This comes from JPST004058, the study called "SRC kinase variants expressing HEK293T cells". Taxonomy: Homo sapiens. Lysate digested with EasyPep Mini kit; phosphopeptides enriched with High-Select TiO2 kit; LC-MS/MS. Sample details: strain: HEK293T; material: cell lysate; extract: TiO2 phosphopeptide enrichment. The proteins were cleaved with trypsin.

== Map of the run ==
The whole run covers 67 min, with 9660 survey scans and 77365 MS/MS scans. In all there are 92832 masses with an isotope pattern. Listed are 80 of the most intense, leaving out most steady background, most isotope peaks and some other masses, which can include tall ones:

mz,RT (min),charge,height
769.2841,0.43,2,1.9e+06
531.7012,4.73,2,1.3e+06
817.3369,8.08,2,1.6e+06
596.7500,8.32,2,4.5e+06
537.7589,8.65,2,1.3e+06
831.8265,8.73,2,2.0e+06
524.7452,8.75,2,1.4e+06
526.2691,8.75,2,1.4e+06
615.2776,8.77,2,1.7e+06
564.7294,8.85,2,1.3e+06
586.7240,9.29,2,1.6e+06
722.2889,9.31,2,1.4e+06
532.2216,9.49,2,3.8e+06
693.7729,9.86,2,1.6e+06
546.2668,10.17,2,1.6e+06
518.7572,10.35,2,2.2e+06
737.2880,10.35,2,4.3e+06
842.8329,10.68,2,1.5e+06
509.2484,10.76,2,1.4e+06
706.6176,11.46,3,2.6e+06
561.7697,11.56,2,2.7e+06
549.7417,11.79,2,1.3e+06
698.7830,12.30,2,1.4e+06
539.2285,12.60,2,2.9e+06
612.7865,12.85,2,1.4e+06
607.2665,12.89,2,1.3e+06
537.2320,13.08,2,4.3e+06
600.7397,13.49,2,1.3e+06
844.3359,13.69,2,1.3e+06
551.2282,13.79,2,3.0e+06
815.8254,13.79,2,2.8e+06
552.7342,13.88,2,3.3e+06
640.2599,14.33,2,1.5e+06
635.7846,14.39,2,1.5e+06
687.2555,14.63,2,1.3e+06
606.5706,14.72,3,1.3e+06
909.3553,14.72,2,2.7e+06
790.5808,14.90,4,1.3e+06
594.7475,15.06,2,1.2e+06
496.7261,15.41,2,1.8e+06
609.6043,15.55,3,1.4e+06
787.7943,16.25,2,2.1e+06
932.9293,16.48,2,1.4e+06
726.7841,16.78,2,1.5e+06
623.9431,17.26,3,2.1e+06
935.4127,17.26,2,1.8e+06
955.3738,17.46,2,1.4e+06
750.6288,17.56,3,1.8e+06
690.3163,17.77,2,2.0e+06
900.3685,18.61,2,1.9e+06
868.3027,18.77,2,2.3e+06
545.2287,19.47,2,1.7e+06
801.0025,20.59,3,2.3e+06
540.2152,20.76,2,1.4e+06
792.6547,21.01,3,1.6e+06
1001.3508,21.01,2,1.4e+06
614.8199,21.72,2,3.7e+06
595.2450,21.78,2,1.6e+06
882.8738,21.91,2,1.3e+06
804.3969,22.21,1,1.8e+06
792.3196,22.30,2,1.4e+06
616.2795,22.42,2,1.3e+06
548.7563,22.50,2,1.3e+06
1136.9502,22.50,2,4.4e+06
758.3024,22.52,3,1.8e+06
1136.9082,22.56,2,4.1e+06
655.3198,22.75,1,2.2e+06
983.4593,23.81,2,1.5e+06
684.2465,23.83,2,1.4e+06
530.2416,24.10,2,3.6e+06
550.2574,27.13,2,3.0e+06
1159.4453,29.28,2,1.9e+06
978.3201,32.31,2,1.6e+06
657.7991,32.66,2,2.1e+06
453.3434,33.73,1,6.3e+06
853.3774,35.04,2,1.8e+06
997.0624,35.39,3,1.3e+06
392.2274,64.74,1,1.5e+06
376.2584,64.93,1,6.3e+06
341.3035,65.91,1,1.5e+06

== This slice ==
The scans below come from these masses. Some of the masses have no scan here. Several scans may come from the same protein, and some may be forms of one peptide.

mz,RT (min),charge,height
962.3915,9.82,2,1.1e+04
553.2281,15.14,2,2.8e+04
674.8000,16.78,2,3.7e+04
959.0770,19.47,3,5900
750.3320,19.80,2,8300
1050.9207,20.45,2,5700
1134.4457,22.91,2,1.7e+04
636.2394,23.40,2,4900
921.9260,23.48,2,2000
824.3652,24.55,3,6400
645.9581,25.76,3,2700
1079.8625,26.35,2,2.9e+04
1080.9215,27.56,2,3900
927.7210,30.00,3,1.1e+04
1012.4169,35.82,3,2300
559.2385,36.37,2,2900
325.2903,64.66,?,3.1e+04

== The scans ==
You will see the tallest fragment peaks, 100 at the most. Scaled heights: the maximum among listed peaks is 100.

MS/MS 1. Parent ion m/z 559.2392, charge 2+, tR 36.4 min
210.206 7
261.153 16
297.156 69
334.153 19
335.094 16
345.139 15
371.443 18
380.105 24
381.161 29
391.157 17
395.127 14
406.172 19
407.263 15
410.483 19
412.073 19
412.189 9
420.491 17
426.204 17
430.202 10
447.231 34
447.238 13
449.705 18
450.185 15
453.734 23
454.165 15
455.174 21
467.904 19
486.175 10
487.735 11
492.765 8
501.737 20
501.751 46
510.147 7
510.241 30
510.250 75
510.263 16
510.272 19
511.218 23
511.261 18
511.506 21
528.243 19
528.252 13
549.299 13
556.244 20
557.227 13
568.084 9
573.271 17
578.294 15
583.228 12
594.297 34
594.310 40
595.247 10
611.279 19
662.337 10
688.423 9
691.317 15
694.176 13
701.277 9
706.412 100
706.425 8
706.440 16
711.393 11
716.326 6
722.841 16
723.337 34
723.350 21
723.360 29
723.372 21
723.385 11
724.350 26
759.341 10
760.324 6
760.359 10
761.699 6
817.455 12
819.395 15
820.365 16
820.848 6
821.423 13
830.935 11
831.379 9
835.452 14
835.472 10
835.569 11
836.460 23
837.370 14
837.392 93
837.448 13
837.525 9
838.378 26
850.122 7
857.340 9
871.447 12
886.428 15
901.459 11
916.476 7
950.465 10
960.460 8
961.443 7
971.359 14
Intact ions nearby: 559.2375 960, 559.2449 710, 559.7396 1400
ID: S[+79.9663]INEFWNK
P(correct): 99%
Could also be: none in contention
Protein: Kinetochore protein Spc25 (SPC25, Q9HBM1)
Peak labels: y2+ (261.15); b3-H3PO4+ (297.16); int(NEF) (391.16); b3+ (395.13); b4-H3PO4+ (426.20); y3-NH3+ (430.20); y3+ (447.24); prec-H3PO4++ (510.25); b5-H3PO4+ (573.27); y4+ (594.30); y5+ (723.35); b6-H3PO4+ (759.34); y6-NH3+ (820.37); y6+ (837.39); b6+ (857.34); y7+ (950.47); b7+ (971.36)

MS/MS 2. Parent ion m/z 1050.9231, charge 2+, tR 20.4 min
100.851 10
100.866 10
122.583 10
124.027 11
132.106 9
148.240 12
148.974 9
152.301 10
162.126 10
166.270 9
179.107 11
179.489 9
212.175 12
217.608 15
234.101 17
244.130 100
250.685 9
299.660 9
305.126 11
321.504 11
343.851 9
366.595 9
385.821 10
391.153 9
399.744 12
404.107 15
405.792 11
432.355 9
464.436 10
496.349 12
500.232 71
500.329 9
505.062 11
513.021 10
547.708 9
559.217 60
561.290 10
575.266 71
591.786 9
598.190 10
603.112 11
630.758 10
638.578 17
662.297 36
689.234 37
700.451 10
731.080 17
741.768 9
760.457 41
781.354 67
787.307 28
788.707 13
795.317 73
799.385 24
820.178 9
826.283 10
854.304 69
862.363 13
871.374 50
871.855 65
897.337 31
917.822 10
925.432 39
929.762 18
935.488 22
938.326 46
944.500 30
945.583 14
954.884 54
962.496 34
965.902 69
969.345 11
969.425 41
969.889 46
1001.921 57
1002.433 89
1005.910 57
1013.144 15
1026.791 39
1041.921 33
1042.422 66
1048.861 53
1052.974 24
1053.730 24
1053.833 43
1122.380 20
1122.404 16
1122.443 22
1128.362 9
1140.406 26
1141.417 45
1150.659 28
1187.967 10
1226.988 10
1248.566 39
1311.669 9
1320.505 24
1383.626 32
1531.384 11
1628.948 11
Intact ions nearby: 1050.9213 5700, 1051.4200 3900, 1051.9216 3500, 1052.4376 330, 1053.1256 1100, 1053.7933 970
ID: no confident match

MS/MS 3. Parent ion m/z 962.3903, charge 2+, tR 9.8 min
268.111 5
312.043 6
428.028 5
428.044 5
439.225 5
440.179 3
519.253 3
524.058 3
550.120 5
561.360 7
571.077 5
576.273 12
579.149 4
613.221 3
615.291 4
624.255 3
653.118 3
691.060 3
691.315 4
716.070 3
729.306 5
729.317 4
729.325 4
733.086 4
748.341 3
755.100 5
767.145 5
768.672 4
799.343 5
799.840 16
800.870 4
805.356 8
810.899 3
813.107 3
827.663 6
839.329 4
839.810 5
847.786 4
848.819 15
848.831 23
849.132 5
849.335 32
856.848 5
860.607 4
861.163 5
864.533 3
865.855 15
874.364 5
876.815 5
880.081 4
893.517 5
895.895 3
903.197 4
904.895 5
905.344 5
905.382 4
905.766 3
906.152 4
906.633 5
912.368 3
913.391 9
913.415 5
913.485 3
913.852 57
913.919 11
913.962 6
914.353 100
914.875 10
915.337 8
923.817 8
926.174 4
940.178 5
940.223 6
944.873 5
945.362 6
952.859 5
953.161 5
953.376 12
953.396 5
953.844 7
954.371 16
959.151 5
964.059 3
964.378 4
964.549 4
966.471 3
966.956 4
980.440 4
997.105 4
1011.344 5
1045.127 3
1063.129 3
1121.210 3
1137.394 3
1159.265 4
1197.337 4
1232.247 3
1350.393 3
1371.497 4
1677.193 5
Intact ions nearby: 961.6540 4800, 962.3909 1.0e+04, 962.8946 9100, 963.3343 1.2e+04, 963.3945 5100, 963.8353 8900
ID: QVPGGGGGGGS[+79.9663]GGGGGSGGGGSGGGR
P(correct): 50%
Could also be: none in contention
Protein: Signal recognition particle subunit SRP68 (SRP68, Q9UHB9), if the peptide is right
Peak labels: b5+ (439.23); y10+ (748.34); y24-H3PO4++ (799.84); y11+ (805.36); y24-H2O++ (839.81); y24++ (848.82); prec-H3PO4++ (913.39); prec-H2O++ (953.38); y19+ (1371.50)

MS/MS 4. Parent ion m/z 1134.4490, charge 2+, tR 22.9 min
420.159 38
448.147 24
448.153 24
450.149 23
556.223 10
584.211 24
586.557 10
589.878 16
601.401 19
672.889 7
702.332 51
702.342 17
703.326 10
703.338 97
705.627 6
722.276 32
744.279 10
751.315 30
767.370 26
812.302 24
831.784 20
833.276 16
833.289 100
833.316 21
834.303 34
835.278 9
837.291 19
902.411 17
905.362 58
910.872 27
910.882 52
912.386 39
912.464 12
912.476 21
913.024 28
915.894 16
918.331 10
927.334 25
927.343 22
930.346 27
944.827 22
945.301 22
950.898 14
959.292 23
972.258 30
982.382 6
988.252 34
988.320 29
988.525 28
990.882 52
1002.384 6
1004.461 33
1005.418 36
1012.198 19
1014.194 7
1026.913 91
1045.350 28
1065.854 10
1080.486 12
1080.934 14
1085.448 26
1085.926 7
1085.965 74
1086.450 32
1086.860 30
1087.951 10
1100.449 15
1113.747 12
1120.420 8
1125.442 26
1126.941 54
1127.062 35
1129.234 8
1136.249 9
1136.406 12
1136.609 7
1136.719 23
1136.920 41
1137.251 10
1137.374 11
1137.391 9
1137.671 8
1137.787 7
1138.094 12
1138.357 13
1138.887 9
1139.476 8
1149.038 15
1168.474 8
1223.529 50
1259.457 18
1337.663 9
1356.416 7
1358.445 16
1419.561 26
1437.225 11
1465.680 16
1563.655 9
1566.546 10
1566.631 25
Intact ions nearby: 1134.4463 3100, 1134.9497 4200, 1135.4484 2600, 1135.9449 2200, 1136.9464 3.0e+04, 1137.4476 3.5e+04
ID: SEAC[+57.0215]PC[+57.0215]QPDSGS[+79.9663]PLPAEEEK
P(correct): 75%
Could also be: SEAC[+57.0215]PC[+57.0215]QPDS[+79.9663]GSPLPAEEEK, probability 15%
Protein: Protein scribble homolog (SCRIB, Q14160)
Peak labels under the best match: b4+ (448.15); y6+ (702.33); b7+ (833.29); y16++ (910.87); y8+ (912.46); b8+ (930.35); y17-NH3++ (982.38); y17++ (990.88); prec-H3PO4++ (1085.45); prec-H2O++ (1125.44); y11+ (1223.53); b12+ (1356.42); y14-H3PO4+ (1465.68); y14+ (1563.66); b14+ (1566.55)

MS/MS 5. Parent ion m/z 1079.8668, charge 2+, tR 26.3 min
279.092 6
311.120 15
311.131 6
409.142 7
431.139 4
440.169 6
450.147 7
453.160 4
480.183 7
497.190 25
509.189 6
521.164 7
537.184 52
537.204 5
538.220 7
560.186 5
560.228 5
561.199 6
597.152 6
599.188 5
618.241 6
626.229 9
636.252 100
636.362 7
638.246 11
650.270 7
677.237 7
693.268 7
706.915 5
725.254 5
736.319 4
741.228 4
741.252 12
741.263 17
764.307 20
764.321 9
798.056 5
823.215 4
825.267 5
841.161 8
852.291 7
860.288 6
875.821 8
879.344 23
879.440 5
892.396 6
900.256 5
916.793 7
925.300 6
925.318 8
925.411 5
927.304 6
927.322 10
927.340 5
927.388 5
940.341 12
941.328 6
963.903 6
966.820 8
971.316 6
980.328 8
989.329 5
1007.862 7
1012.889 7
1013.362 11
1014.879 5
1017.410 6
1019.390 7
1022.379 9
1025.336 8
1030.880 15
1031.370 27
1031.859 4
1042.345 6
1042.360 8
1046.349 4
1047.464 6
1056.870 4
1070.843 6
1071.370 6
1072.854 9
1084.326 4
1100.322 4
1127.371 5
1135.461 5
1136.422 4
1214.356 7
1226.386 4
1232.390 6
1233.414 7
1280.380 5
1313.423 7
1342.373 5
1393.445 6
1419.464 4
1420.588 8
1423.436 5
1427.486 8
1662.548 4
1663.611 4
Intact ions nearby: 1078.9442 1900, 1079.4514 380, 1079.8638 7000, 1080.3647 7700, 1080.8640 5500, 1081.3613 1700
ID: DYEEVGADS[+79.9663]ADGEDEGEEY
P(correct): 99%
Could also be: none in contention
Protein: Tubulin alpha-1C chain (TUBA1C, Q9BQE3)
Peak labels: y2+ (311.12); int(GEDE) (431.14); y3+ (440.17); y4+ (497.19); a4+ (509.19); b4+ (537.18); b5-H2O+ (618.24); y5+ (626.23); b5+ (636.25); b6+ (693.27); a7+ (736.32); y6+ (741.25); b7+ (764.31); y7-H2O+ (852.29); b8+ (879.34); y8+ (927.32); b10-H3PO4+ (1019.39); prec-H3PO4++ (1030.88); y9+ (1042.35); b9+ (1046.35); prec-H2O++ (1070.84); b11+ (1232.39); y11+ (1280.38); b15+ (1662.55)

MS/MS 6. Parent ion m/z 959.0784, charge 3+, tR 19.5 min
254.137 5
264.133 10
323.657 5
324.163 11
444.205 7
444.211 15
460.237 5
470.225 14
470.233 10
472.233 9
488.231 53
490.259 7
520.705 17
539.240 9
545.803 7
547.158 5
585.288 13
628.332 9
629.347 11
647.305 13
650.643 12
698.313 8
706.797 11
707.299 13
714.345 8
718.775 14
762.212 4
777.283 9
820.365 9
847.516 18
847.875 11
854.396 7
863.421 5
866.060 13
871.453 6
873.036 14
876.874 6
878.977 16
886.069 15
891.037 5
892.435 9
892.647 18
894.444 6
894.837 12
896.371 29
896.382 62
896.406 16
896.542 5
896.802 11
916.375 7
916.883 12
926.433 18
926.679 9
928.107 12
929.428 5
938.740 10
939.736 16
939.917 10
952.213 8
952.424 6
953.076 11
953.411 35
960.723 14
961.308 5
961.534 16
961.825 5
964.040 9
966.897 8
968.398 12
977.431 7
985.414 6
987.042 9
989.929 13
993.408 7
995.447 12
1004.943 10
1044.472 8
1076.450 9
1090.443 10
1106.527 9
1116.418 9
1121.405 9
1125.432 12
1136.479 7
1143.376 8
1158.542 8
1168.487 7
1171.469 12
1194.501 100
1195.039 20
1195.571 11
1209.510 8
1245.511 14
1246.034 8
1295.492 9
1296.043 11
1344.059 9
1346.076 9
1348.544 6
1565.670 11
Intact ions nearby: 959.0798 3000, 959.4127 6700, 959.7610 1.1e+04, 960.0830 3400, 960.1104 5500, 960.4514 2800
ID: TSPTTPEASATNSPC[+57.0215]TS[+79.9663]KPAT[+79.9663]PAPSEK
P(correct): 40%
Could also be: TSPTTPEASATNS[+79.9663]PC[+57.0215]TSKPAT[+79.9663]PAPSEK, probability 30%; TSPTTPEASATNSPC[+57.0215]T[+79.9663]SKPAT[+79.9663]PAPSEK, probability 5%
Protein: Chromodomain-helicase-DNA-binding protein 3 (CHD3, Q12873), if the peptide is right
Peak labels under the best match: y4+ (460.24); b5-H2O+ (470.23); b5+ (488.23); b6+ (585.29); y6+ (628.33); b9-H2O+ (854.40); y25+++ (896.38); y16++ (916.38); y16++ iso1 (916.88); prec-H3PO4+++ (926.43); prec-H2O+++ (953.08); prec-NH3+++ (953.41); y17++ (966.90); y9+ (977.43); y18-H2O++ (993.41); b11+ (1044.47); b12+ (1158.54); y22++ (1194.50); y25++ (1344.06)

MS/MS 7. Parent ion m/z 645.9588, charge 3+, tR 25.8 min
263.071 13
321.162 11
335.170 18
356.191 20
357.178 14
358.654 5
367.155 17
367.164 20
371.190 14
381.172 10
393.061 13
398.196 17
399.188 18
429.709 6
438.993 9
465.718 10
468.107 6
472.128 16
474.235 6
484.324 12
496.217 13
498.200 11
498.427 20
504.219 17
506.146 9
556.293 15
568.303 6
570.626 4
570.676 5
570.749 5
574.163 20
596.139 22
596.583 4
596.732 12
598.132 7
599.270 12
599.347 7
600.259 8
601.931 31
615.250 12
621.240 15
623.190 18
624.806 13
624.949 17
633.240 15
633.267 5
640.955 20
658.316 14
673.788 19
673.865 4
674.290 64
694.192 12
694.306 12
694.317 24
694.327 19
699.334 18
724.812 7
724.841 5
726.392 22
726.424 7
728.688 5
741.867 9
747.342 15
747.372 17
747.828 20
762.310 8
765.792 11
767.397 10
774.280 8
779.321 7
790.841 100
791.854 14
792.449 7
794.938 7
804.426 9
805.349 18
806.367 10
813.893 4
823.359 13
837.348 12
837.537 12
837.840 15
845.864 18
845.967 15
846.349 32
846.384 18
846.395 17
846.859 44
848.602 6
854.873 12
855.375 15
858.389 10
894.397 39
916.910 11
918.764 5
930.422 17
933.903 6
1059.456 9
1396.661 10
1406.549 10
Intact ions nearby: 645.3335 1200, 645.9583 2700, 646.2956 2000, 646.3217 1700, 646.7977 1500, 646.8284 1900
ID: NLQSFGTEEPAY[+79.9663]STRR
P(correct): 50%
Could also be: NLQSFGTEEPAYS[+79.9663]TRR, probability 25%; NLQSFGTEEPAYST[+79.9663]RR, probability 15%
Protein: Histone acetyltransferase KAT7 (KAT7, O95251)
Peak labels under the best match: b3+ (356.19); y7++ (465.72); y11++ (673.79); y13++ (790.84); y14-H2O++ (845.86); y14-NH3++ (846.35); y14++ (854.87); y14++ iso1 (855.38); y7+ (930.42); y8+ (1059.46)

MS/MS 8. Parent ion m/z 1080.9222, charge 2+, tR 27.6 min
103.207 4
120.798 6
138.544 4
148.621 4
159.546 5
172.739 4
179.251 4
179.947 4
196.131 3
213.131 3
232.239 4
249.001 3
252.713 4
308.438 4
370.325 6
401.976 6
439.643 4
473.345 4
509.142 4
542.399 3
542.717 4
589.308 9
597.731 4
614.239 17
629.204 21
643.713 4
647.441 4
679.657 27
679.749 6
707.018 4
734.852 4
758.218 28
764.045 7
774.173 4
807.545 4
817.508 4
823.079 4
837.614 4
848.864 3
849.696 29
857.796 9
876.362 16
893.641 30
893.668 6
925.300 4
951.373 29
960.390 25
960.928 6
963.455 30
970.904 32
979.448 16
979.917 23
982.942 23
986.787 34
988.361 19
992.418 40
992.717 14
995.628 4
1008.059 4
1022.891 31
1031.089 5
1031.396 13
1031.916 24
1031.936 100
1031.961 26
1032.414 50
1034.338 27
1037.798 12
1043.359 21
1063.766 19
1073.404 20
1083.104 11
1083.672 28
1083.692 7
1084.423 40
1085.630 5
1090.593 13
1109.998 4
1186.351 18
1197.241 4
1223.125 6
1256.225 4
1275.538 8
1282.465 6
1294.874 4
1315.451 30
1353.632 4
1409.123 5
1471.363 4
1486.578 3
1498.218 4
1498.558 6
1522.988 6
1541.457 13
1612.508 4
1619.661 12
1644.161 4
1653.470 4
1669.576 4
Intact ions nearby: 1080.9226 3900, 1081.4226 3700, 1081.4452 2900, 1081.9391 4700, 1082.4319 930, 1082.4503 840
ID: S[+79.9663]SGSETEQVVDFS[+79.9663]DRETK
P(correct): 30%
Could also be: S[+79.9663]SGSETEQVVDFSDRET[+79.9663]K, probability 25%
Protein: Histone acetyltransferase KAT7 (KAT7, O95251), if the peptide is right
Peak labels under the best match: y10-H3PO4++ (589.31); b7+ (758.22); y8-H3PO4+ (979.45); prec-H3PO4++ (1031.94); b10+ (1084.42); y10+ (1275.54)

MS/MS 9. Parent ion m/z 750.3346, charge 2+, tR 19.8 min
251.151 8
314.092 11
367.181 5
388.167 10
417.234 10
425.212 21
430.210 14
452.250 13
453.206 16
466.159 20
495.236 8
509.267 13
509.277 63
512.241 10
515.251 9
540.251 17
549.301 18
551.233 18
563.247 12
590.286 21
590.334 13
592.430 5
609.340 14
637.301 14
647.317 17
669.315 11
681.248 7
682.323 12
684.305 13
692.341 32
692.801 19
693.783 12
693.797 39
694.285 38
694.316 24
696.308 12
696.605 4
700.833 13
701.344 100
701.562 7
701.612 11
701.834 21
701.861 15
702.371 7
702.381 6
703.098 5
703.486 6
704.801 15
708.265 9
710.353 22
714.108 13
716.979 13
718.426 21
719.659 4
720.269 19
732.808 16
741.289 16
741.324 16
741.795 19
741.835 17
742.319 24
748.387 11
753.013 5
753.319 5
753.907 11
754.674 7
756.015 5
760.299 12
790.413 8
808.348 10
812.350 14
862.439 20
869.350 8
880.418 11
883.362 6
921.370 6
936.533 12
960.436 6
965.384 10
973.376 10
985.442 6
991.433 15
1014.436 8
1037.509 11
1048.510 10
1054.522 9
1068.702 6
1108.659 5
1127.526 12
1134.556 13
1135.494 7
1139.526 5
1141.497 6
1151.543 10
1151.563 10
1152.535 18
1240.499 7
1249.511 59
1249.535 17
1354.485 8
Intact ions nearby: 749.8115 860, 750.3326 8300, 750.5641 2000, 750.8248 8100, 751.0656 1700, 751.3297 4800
ID: LHDSSGS[+79.9663]QVGTGFK
P(correct): 50%
Could also be: LHDSS[+79.9663]GSQVGTGFK, probability 20%; LHDSSGSQVGT[+79.9663]GFK, probability 15%
Protein: E3 SUMO-protein ligase RanBP2 (RANBP2, P49792)
Peak labels under the best match: b2+ (251.15); a4+ (425.21); y4+ (452.25); b4+ (453.21); y5+ (509.27); b5+ (540.25); y6-H2O+ (590.33); y13++ (693.78); prec-H3PO4++ (701.34); prec-H2O++ (741.32); y9-H3PO4+ (862.44); y9+ (960.44); b9-H2O+ (973.38); y12-H3PO4+ (1151.54); y12+ (1249.51)

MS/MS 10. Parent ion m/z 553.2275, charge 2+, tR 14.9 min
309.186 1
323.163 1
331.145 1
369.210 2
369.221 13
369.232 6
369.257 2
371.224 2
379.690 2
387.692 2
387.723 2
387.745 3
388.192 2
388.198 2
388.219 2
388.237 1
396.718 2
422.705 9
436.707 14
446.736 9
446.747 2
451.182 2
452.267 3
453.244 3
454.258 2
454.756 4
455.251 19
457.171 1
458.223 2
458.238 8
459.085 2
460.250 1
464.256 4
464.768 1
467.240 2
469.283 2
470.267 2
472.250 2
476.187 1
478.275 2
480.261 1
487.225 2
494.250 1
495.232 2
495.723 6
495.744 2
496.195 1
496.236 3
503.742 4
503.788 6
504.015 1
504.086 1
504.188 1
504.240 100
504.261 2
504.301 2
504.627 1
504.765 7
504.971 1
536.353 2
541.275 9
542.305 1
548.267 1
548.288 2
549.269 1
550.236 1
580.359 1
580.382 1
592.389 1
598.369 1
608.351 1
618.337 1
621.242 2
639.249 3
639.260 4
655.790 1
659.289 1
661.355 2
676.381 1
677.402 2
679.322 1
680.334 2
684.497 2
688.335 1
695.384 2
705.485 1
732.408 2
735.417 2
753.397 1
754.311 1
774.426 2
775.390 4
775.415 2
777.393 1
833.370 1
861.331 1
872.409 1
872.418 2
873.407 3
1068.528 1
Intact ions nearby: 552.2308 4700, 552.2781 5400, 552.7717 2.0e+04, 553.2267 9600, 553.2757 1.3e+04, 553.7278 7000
ID: YS[+79.9663]PKT[+79.9663]PPR
P(correct): 95%
Could also be: none in contention
Protein: E3 SUMO-protein ligase RanBP2 (RANBP2, P49792) (or a close relative)
Peak labels: y3+ (369.22); y6-NH3++ (379.69); y6++ (388.20); y7-H3PO4++ (422.71); y4-H3PO4+ (452.27); b7-H2O++ (457.17); b4-H3PO4+ (458.24); prec-H3PO4++ (504.24); y4+ (550.24); y5-H3PO4+ (580.36); b5-H3PO4+ (639.25); y6-H3PO4+ (677.40); y6+ (775.39); b7-H3PO4+ (833.37)

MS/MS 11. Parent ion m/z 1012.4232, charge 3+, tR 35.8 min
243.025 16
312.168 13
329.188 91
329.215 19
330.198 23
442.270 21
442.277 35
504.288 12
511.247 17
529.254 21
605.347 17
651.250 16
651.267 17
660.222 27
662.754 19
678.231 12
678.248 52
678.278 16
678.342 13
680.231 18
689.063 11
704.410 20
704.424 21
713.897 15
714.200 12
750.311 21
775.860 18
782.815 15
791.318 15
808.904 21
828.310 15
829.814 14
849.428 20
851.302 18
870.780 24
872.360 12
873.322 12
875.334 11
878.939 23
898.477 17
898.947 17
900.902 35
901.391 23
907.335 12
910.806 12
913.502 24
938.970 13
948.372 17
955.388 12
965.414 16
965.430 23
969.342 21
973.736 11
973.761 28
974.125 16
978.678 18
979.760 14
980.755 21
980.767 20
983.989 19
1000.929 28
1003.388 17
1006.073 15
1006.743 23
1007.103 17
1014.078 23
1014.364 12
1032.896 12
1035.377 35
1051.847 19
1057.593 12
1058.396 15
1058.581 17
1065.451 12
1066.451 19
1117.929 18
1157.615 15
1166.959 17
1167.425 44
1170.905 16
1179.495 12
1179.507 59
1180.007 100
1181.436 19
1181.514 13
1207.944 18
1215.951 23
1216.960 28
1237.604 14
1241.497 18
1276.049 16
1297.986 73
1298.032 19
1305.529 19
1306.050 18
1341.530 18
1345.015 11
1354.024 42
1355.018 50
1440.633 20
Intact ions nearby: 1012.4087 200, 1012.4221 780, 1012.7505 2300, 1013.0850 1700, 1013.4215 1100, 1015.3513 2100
ID: TC[+57.0215]ETGEPMEAESGDTSS[+79.9663]EGPAQVYLPGR
P(correct): 40%
Could also be: TC[+57.0215]ETGEPMEAESGDTS[+79.9663]SEGPAQVYLPGR, probability 25%; TC[+57.0215]ETGEPMEAES[+79.9663]GDTSSEGPAQVYLPGR, probability 10%; TC[+57.0215]ETGEPMEAESGDT[+79.9663]SSEGPAQVYLPGR, probability 10%
Protein: Glutamate-rich WD repeat-containing protein 1 (GRWD1, Q9BQ67)
Peak labels under the best match: y3-NH3+ (312.17); y3+ (329.19); y4+ (442.28); y5+ (605.35); b6-H2O+ (660.22); b6+ (678.25); y6+ (704.41); y17++ (900.90); y18++ (965.41); prec-H3PO4+++ (979.76); y19++ (1000.93); prec-NH3+++ (1006.74); b9+ (1035.38); y10+ (1057.59); y20++ (1065.45); y22++ (1179.51); y22++ iso1 (1180.01); y13+ (1440.63)

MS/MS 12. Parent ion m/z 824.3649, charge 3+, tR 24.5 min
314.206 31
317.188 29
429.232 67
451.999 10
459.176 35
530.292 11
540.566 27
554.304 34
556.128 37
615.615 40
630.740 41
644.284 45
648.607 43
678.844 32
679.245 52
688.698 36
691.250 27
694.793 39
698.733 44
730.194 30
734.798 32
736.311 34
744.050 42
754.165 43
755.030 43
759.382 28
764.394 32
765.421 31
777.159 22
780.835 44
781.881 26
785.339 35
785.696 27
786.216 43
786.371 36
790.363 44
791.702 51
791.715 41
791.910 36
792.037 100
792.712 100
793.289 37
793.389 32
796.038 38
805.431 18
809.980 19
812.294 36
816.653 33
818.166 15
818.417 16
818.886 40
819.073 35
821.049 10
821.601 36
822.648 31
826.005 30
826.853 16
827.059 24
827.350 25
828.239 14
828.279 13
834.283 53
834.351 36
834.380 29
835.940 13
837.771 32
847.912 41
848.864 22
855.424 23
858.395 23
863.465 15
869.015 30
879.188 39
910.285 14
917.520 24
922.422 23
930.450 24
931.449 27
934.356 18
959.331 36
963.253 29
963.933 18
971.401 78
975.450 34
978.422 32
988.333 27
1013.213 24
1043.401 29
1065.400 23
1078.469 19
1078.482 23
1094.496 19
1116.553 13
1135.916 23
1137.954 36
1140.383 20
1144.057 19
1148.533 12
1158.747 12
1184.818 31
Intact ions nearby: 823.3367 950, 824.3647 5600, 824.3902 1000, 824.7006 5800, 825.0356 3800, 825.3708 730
ID: DSLITPHVSRSS[+79.9663]T[+79.9663]PRESPC[+57.0215]GK
P(correct): 20%
Could also be: DSLITPHVSRS[+79.9663]ST[+79.9663]PRESPC[+57.0215]GK, probability 15%; DSLITPHVS[+79.9663]RSST[+79.9663]PRESPC[+57.0215]GK, probability 15%; DSLITPHVSRS[+79.9663]S[+79.9663]TPRESPC[+57.0215]GK, probability 10%
Protein: E3 SUMO-protein ligase RanBP2 (RANBP2, P49792) (or a close relative), if the peptide is right
Peak labels under the best match: b4+ (429.23); b5+ (530.29); y10-H2O++ (630.74); b7+ (764.39); prec-H3PO4+++ (791.70); prec-H3PO4+++ iso1 (792.04); b8+ (863.47); y16-H3PO4++ (922.42); y8+ (930.45); y8+ iso1 (931.45); y16++ (971.40); y18++ (1078.47)

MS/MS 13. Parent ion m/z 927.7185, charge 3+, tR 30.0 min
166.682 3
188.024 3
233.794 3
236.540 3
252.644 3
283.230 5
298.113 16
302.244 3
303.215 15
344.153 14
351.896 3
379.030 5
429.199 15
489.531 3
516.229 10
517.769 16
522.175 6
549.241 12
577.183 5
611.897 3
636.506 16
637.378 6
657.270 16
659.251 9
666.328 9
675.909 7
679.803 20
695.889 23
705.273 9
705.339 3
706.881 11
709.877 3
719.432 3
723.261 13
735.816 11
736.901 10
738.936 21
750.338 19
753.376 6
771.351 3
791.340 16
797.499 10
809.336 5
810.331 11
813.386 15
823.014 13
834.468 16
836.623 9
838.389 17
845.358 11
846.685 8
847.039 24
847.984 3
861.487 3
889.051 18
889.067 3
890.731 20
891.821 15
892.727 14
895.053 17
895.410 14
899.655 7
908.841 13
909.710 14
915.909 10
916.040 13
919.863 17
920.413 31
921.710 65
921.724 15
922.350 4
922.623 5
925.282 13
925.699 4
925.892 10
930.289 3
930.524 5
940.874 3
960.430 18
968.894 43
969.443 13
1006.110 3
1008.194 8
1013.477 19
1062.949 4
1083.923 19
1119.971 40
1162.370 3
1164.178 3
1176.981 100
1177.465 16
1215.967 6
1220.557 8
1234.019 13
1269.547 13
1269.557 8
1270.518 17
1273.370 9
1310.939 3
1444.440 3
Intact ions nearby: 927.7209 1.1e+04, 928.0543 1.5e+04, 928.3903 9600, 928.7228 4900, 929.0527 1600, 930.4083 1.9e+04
ID: none found

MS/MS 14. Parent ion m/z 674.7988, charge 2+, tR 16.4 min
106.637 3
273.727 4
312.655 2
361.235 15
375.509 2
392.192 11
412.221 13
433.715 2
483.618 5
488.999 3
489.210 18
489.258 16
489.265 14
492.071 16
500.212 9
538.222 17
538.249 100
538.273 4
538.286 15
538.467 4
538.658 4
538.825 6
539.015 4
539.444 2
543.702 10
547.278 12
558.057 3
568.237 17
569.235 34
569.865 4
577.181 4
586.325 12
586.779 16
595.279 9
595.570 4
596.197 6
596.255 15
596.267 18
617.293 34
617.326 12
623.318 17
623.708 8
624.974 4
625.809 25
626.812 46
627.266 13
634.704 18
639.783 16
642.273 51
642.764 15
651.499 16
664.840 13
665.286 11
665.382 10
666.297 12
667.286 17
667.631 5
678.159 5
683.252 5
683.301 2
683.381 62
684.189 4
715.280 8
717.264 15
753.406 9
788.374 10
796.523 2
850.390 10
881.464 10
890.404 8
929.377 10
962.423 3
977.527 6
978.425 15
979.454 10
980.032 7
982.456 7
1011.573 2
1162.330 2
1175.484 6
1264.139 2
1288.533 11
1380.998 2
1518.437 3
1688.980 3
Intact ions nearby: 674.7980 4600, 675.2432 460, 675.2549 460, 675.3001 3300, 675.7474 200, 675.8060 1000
ID: ASDPQS[+79.9663]PPQVSR
P(correct): 99%
Could also be: none in contention
Protein: Serine/threonine-protein kinase TAO1 (TAOK1, Q7L7X3)
Peak labels: y9-H3PO4++ (489.27); y9++ (538.25); b6-H3PO4+ (568.24); y5+ (586.33); prec-H3PO4++ (625.81); b7-H3PO4+ (665.29); y6-H2O+ (665.38); prec-NH3++ (666.30); y6+ (683.38); int(PQS[+79.9663]PPQ) (715.28); y7+ (850.39); b9-H3PO4+ (890.40); y9-H3PO4+ (977.53); y8+ (978.43)

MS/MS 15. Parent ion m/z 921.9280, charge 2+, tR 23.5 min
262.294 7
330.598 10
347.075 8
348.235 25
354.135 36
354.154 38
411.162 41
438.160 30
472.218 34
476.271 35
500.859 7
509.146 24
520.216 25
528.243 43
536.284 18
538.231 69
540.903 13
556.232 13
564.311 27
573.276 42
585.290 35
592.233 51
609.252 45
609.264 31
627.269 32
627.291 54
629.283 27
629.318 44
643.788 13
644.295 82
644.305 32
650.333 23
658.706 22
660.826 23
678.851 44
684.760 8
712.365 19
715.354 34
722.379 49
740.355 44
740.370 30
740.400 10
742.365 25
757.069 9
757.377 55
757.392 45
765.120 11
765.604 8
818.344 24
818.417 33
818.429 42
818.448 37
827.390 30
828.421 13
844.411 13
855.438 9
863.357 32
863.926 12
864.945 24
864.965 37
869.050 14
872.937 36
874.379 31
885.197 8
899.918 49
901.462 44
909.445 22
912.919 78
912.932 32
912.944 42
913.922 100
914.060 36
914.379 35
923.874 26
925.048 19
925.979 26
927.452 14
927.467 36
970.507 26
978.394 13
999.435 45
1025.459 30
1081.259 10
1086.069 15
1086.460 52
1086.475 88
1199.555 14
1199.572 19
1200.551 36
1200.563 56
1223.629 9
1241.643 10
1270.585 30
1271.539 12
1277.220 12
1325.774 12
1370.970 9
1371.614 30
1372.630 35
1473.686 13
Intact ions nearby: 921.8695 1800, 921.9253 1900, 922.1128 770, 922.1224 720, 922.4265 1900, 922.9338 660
ID: QNQTTAIST[+79.9663]PASSEISK
P(correct): 98%
Could also be: none in contention
Protein: E3 SUMO-protein ligase RanBP2 (RANBP2, P49792)
Peak labels: b3-NH3+ (354.14); b4+ (472.22); y4+ (476.27); b5-NH3+ (556.23); b6-NH3+ (627.27); y12-NH3++ (627.29); b6+ (644.30); y6+ (650.33); b7-NH3+ (740.36); b7+ (757.38); y8+ (818.43); b8-NH3+ (827.39); b8+ (844.41); prec-H3PO4++ (872.94); y9-H3PO4+ (901.46); prec-H2O++ (912.92); b9-H3PO4+ (927.45); y9+ (999.44); y10+ (1086.48); y11+ (1199.56); y12+ (1270.59); y13+ (1371.61)

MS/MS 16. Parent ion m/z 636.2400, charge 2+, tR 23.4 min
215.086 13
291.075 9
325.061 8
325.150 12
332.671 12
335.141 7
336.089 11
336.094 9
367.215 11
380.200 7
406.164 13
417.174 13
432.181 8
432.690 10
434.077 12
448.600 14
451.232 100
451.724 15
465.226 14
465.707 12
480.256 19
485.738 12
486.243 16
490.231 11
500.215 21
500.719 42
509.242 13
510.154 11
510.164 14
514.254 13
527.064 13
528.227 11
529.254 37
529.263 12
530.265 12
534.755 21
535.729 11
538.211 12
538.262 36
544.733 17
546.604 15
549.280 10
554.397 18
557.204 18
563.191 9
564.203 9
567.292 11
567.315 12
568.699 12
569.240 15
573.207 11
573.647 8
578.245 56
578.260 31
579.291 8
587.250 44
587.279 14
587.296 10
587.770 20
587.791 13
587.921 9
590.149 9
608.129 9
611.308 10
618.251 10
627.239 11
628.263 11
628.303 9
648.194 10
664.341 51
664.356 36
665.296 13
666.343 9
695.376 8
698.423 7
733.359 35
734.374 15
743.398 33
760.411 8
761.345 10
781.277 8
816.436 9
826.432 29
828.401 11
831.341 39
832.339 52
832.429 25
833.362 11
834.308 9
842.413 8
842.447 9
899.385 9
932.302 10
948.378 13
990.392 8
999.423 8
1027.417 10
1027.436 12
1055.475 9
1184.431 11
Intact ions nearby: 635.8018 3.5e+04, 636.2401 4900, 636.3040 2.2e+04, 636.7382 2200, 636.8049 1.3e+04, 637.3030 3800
ID: SSS[+79.9663]VS[+79.9663]PSASFR
P(correct): 60%
Could also be: S[+79.9663]SSVS[+79.9663]PSASFR, probability 20%; SS[+79.9663]SVS[+79.9663]PSASFR, probability 15%
Protein: Transducin-like enhancer protein 4 (TLE4, Q04727)
Peak labels under the best match: y6++ (332.67); y8++ (465.71); y4+ (480.26); int(PSASF) (490.23); y9-H3PO4++ (500.22); b5-H3PO4+ (510.16); y5-H2O+ (549.28); y5+ (567.29); prec-H3PO4++ (587.25); b5+ (608.13); prec-H2O++ (627.24); y6+ (664.34); y7-H3PO4+ (733.36); y7+ (831.34); y8-H3PO4+ (832.43); y9-H3PO4+ (999.42); y10+ (1184.43)

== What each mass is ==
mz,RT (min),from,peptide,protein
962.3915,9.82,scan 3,QVPGGGGGGGS[+79.9663]GGGGGSGGGGSGGGR (uncertain),"SRP68, if the peptide is right"
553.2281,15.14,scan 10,YS[+79.9663]PKT[+79.9663]PPR,RANBP2 (or a close relative)
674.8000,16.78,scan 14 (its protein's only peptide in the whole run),ASDPQS[+79.9663]PPQVSR,TAOK1 (rests on one peptide)
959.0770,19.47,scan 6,TSPTTPEASATNSPC[+57.0215]TS[+79.9663]KPAT[+79.9663]PAPSEK (only a guess),"CHD3, if the peptide is right"
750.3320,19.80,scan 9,LHDSSGS[+79.9663]QVGTGFK (site uncertain),RANBP2
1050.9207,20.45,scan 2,not assigned,-
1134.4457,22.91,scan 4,SEAC[+57.0215]PC[+57.0215]QPDSGS[+79.9663]PLPAEEEK (site uncertain),SCRIB
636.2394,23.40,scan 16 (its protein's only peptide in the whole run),SSS[+79.9663]VS[+79.9663]PSASFR (site uncertain),TLE4 (rests on one peptide)
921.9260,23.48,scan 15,QNQTTAIST[+79.9663]PASSEISK,RANBP2
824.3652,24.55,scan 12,DSLITPHVSRSS[+79.9663]T[+79.9663]PRESPC[+57.0215]GK (only a guess),"RANBP2 (or a close relative), if the peptide is right"
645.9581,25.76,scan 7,NLQSFGTEEPAY[+79.9663]STRR (site uncertain),KAT7
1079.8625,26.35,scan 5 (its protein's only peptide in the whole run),DYEEVGADS[+79.9663]ADGEDEGEEY,TUBA1C (rests on one peptide)
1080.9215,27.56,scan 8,S[+79.9663]SGSETEQVVDFS[+79.9663]DRETK (only a guess),"KAT7, if the peptide is right"
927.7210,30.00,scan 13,not assigned,-
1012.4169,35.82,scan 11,TC[+57.0215]ETGEPMEAESGDTSS[+79.9663]EGPAQVYLPGR (site uncertain),GRWD1
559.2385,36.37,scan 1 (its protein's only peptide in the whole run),S[+79.9663]INEFWNK,SPC25 (rests on one peptide)
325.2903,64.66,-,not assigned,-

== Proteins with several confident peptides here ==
- Scans 9, 10 and 15: 3 peptides of E3 SUMO-protein ligase RanBP2 (RANBP2, P49792). These scans cover residues 795-802, 1753-1769 and 1829-1842 of its 3224 residues. 1 of the peptides could also come from a close relative. Scan 12 may belong here too.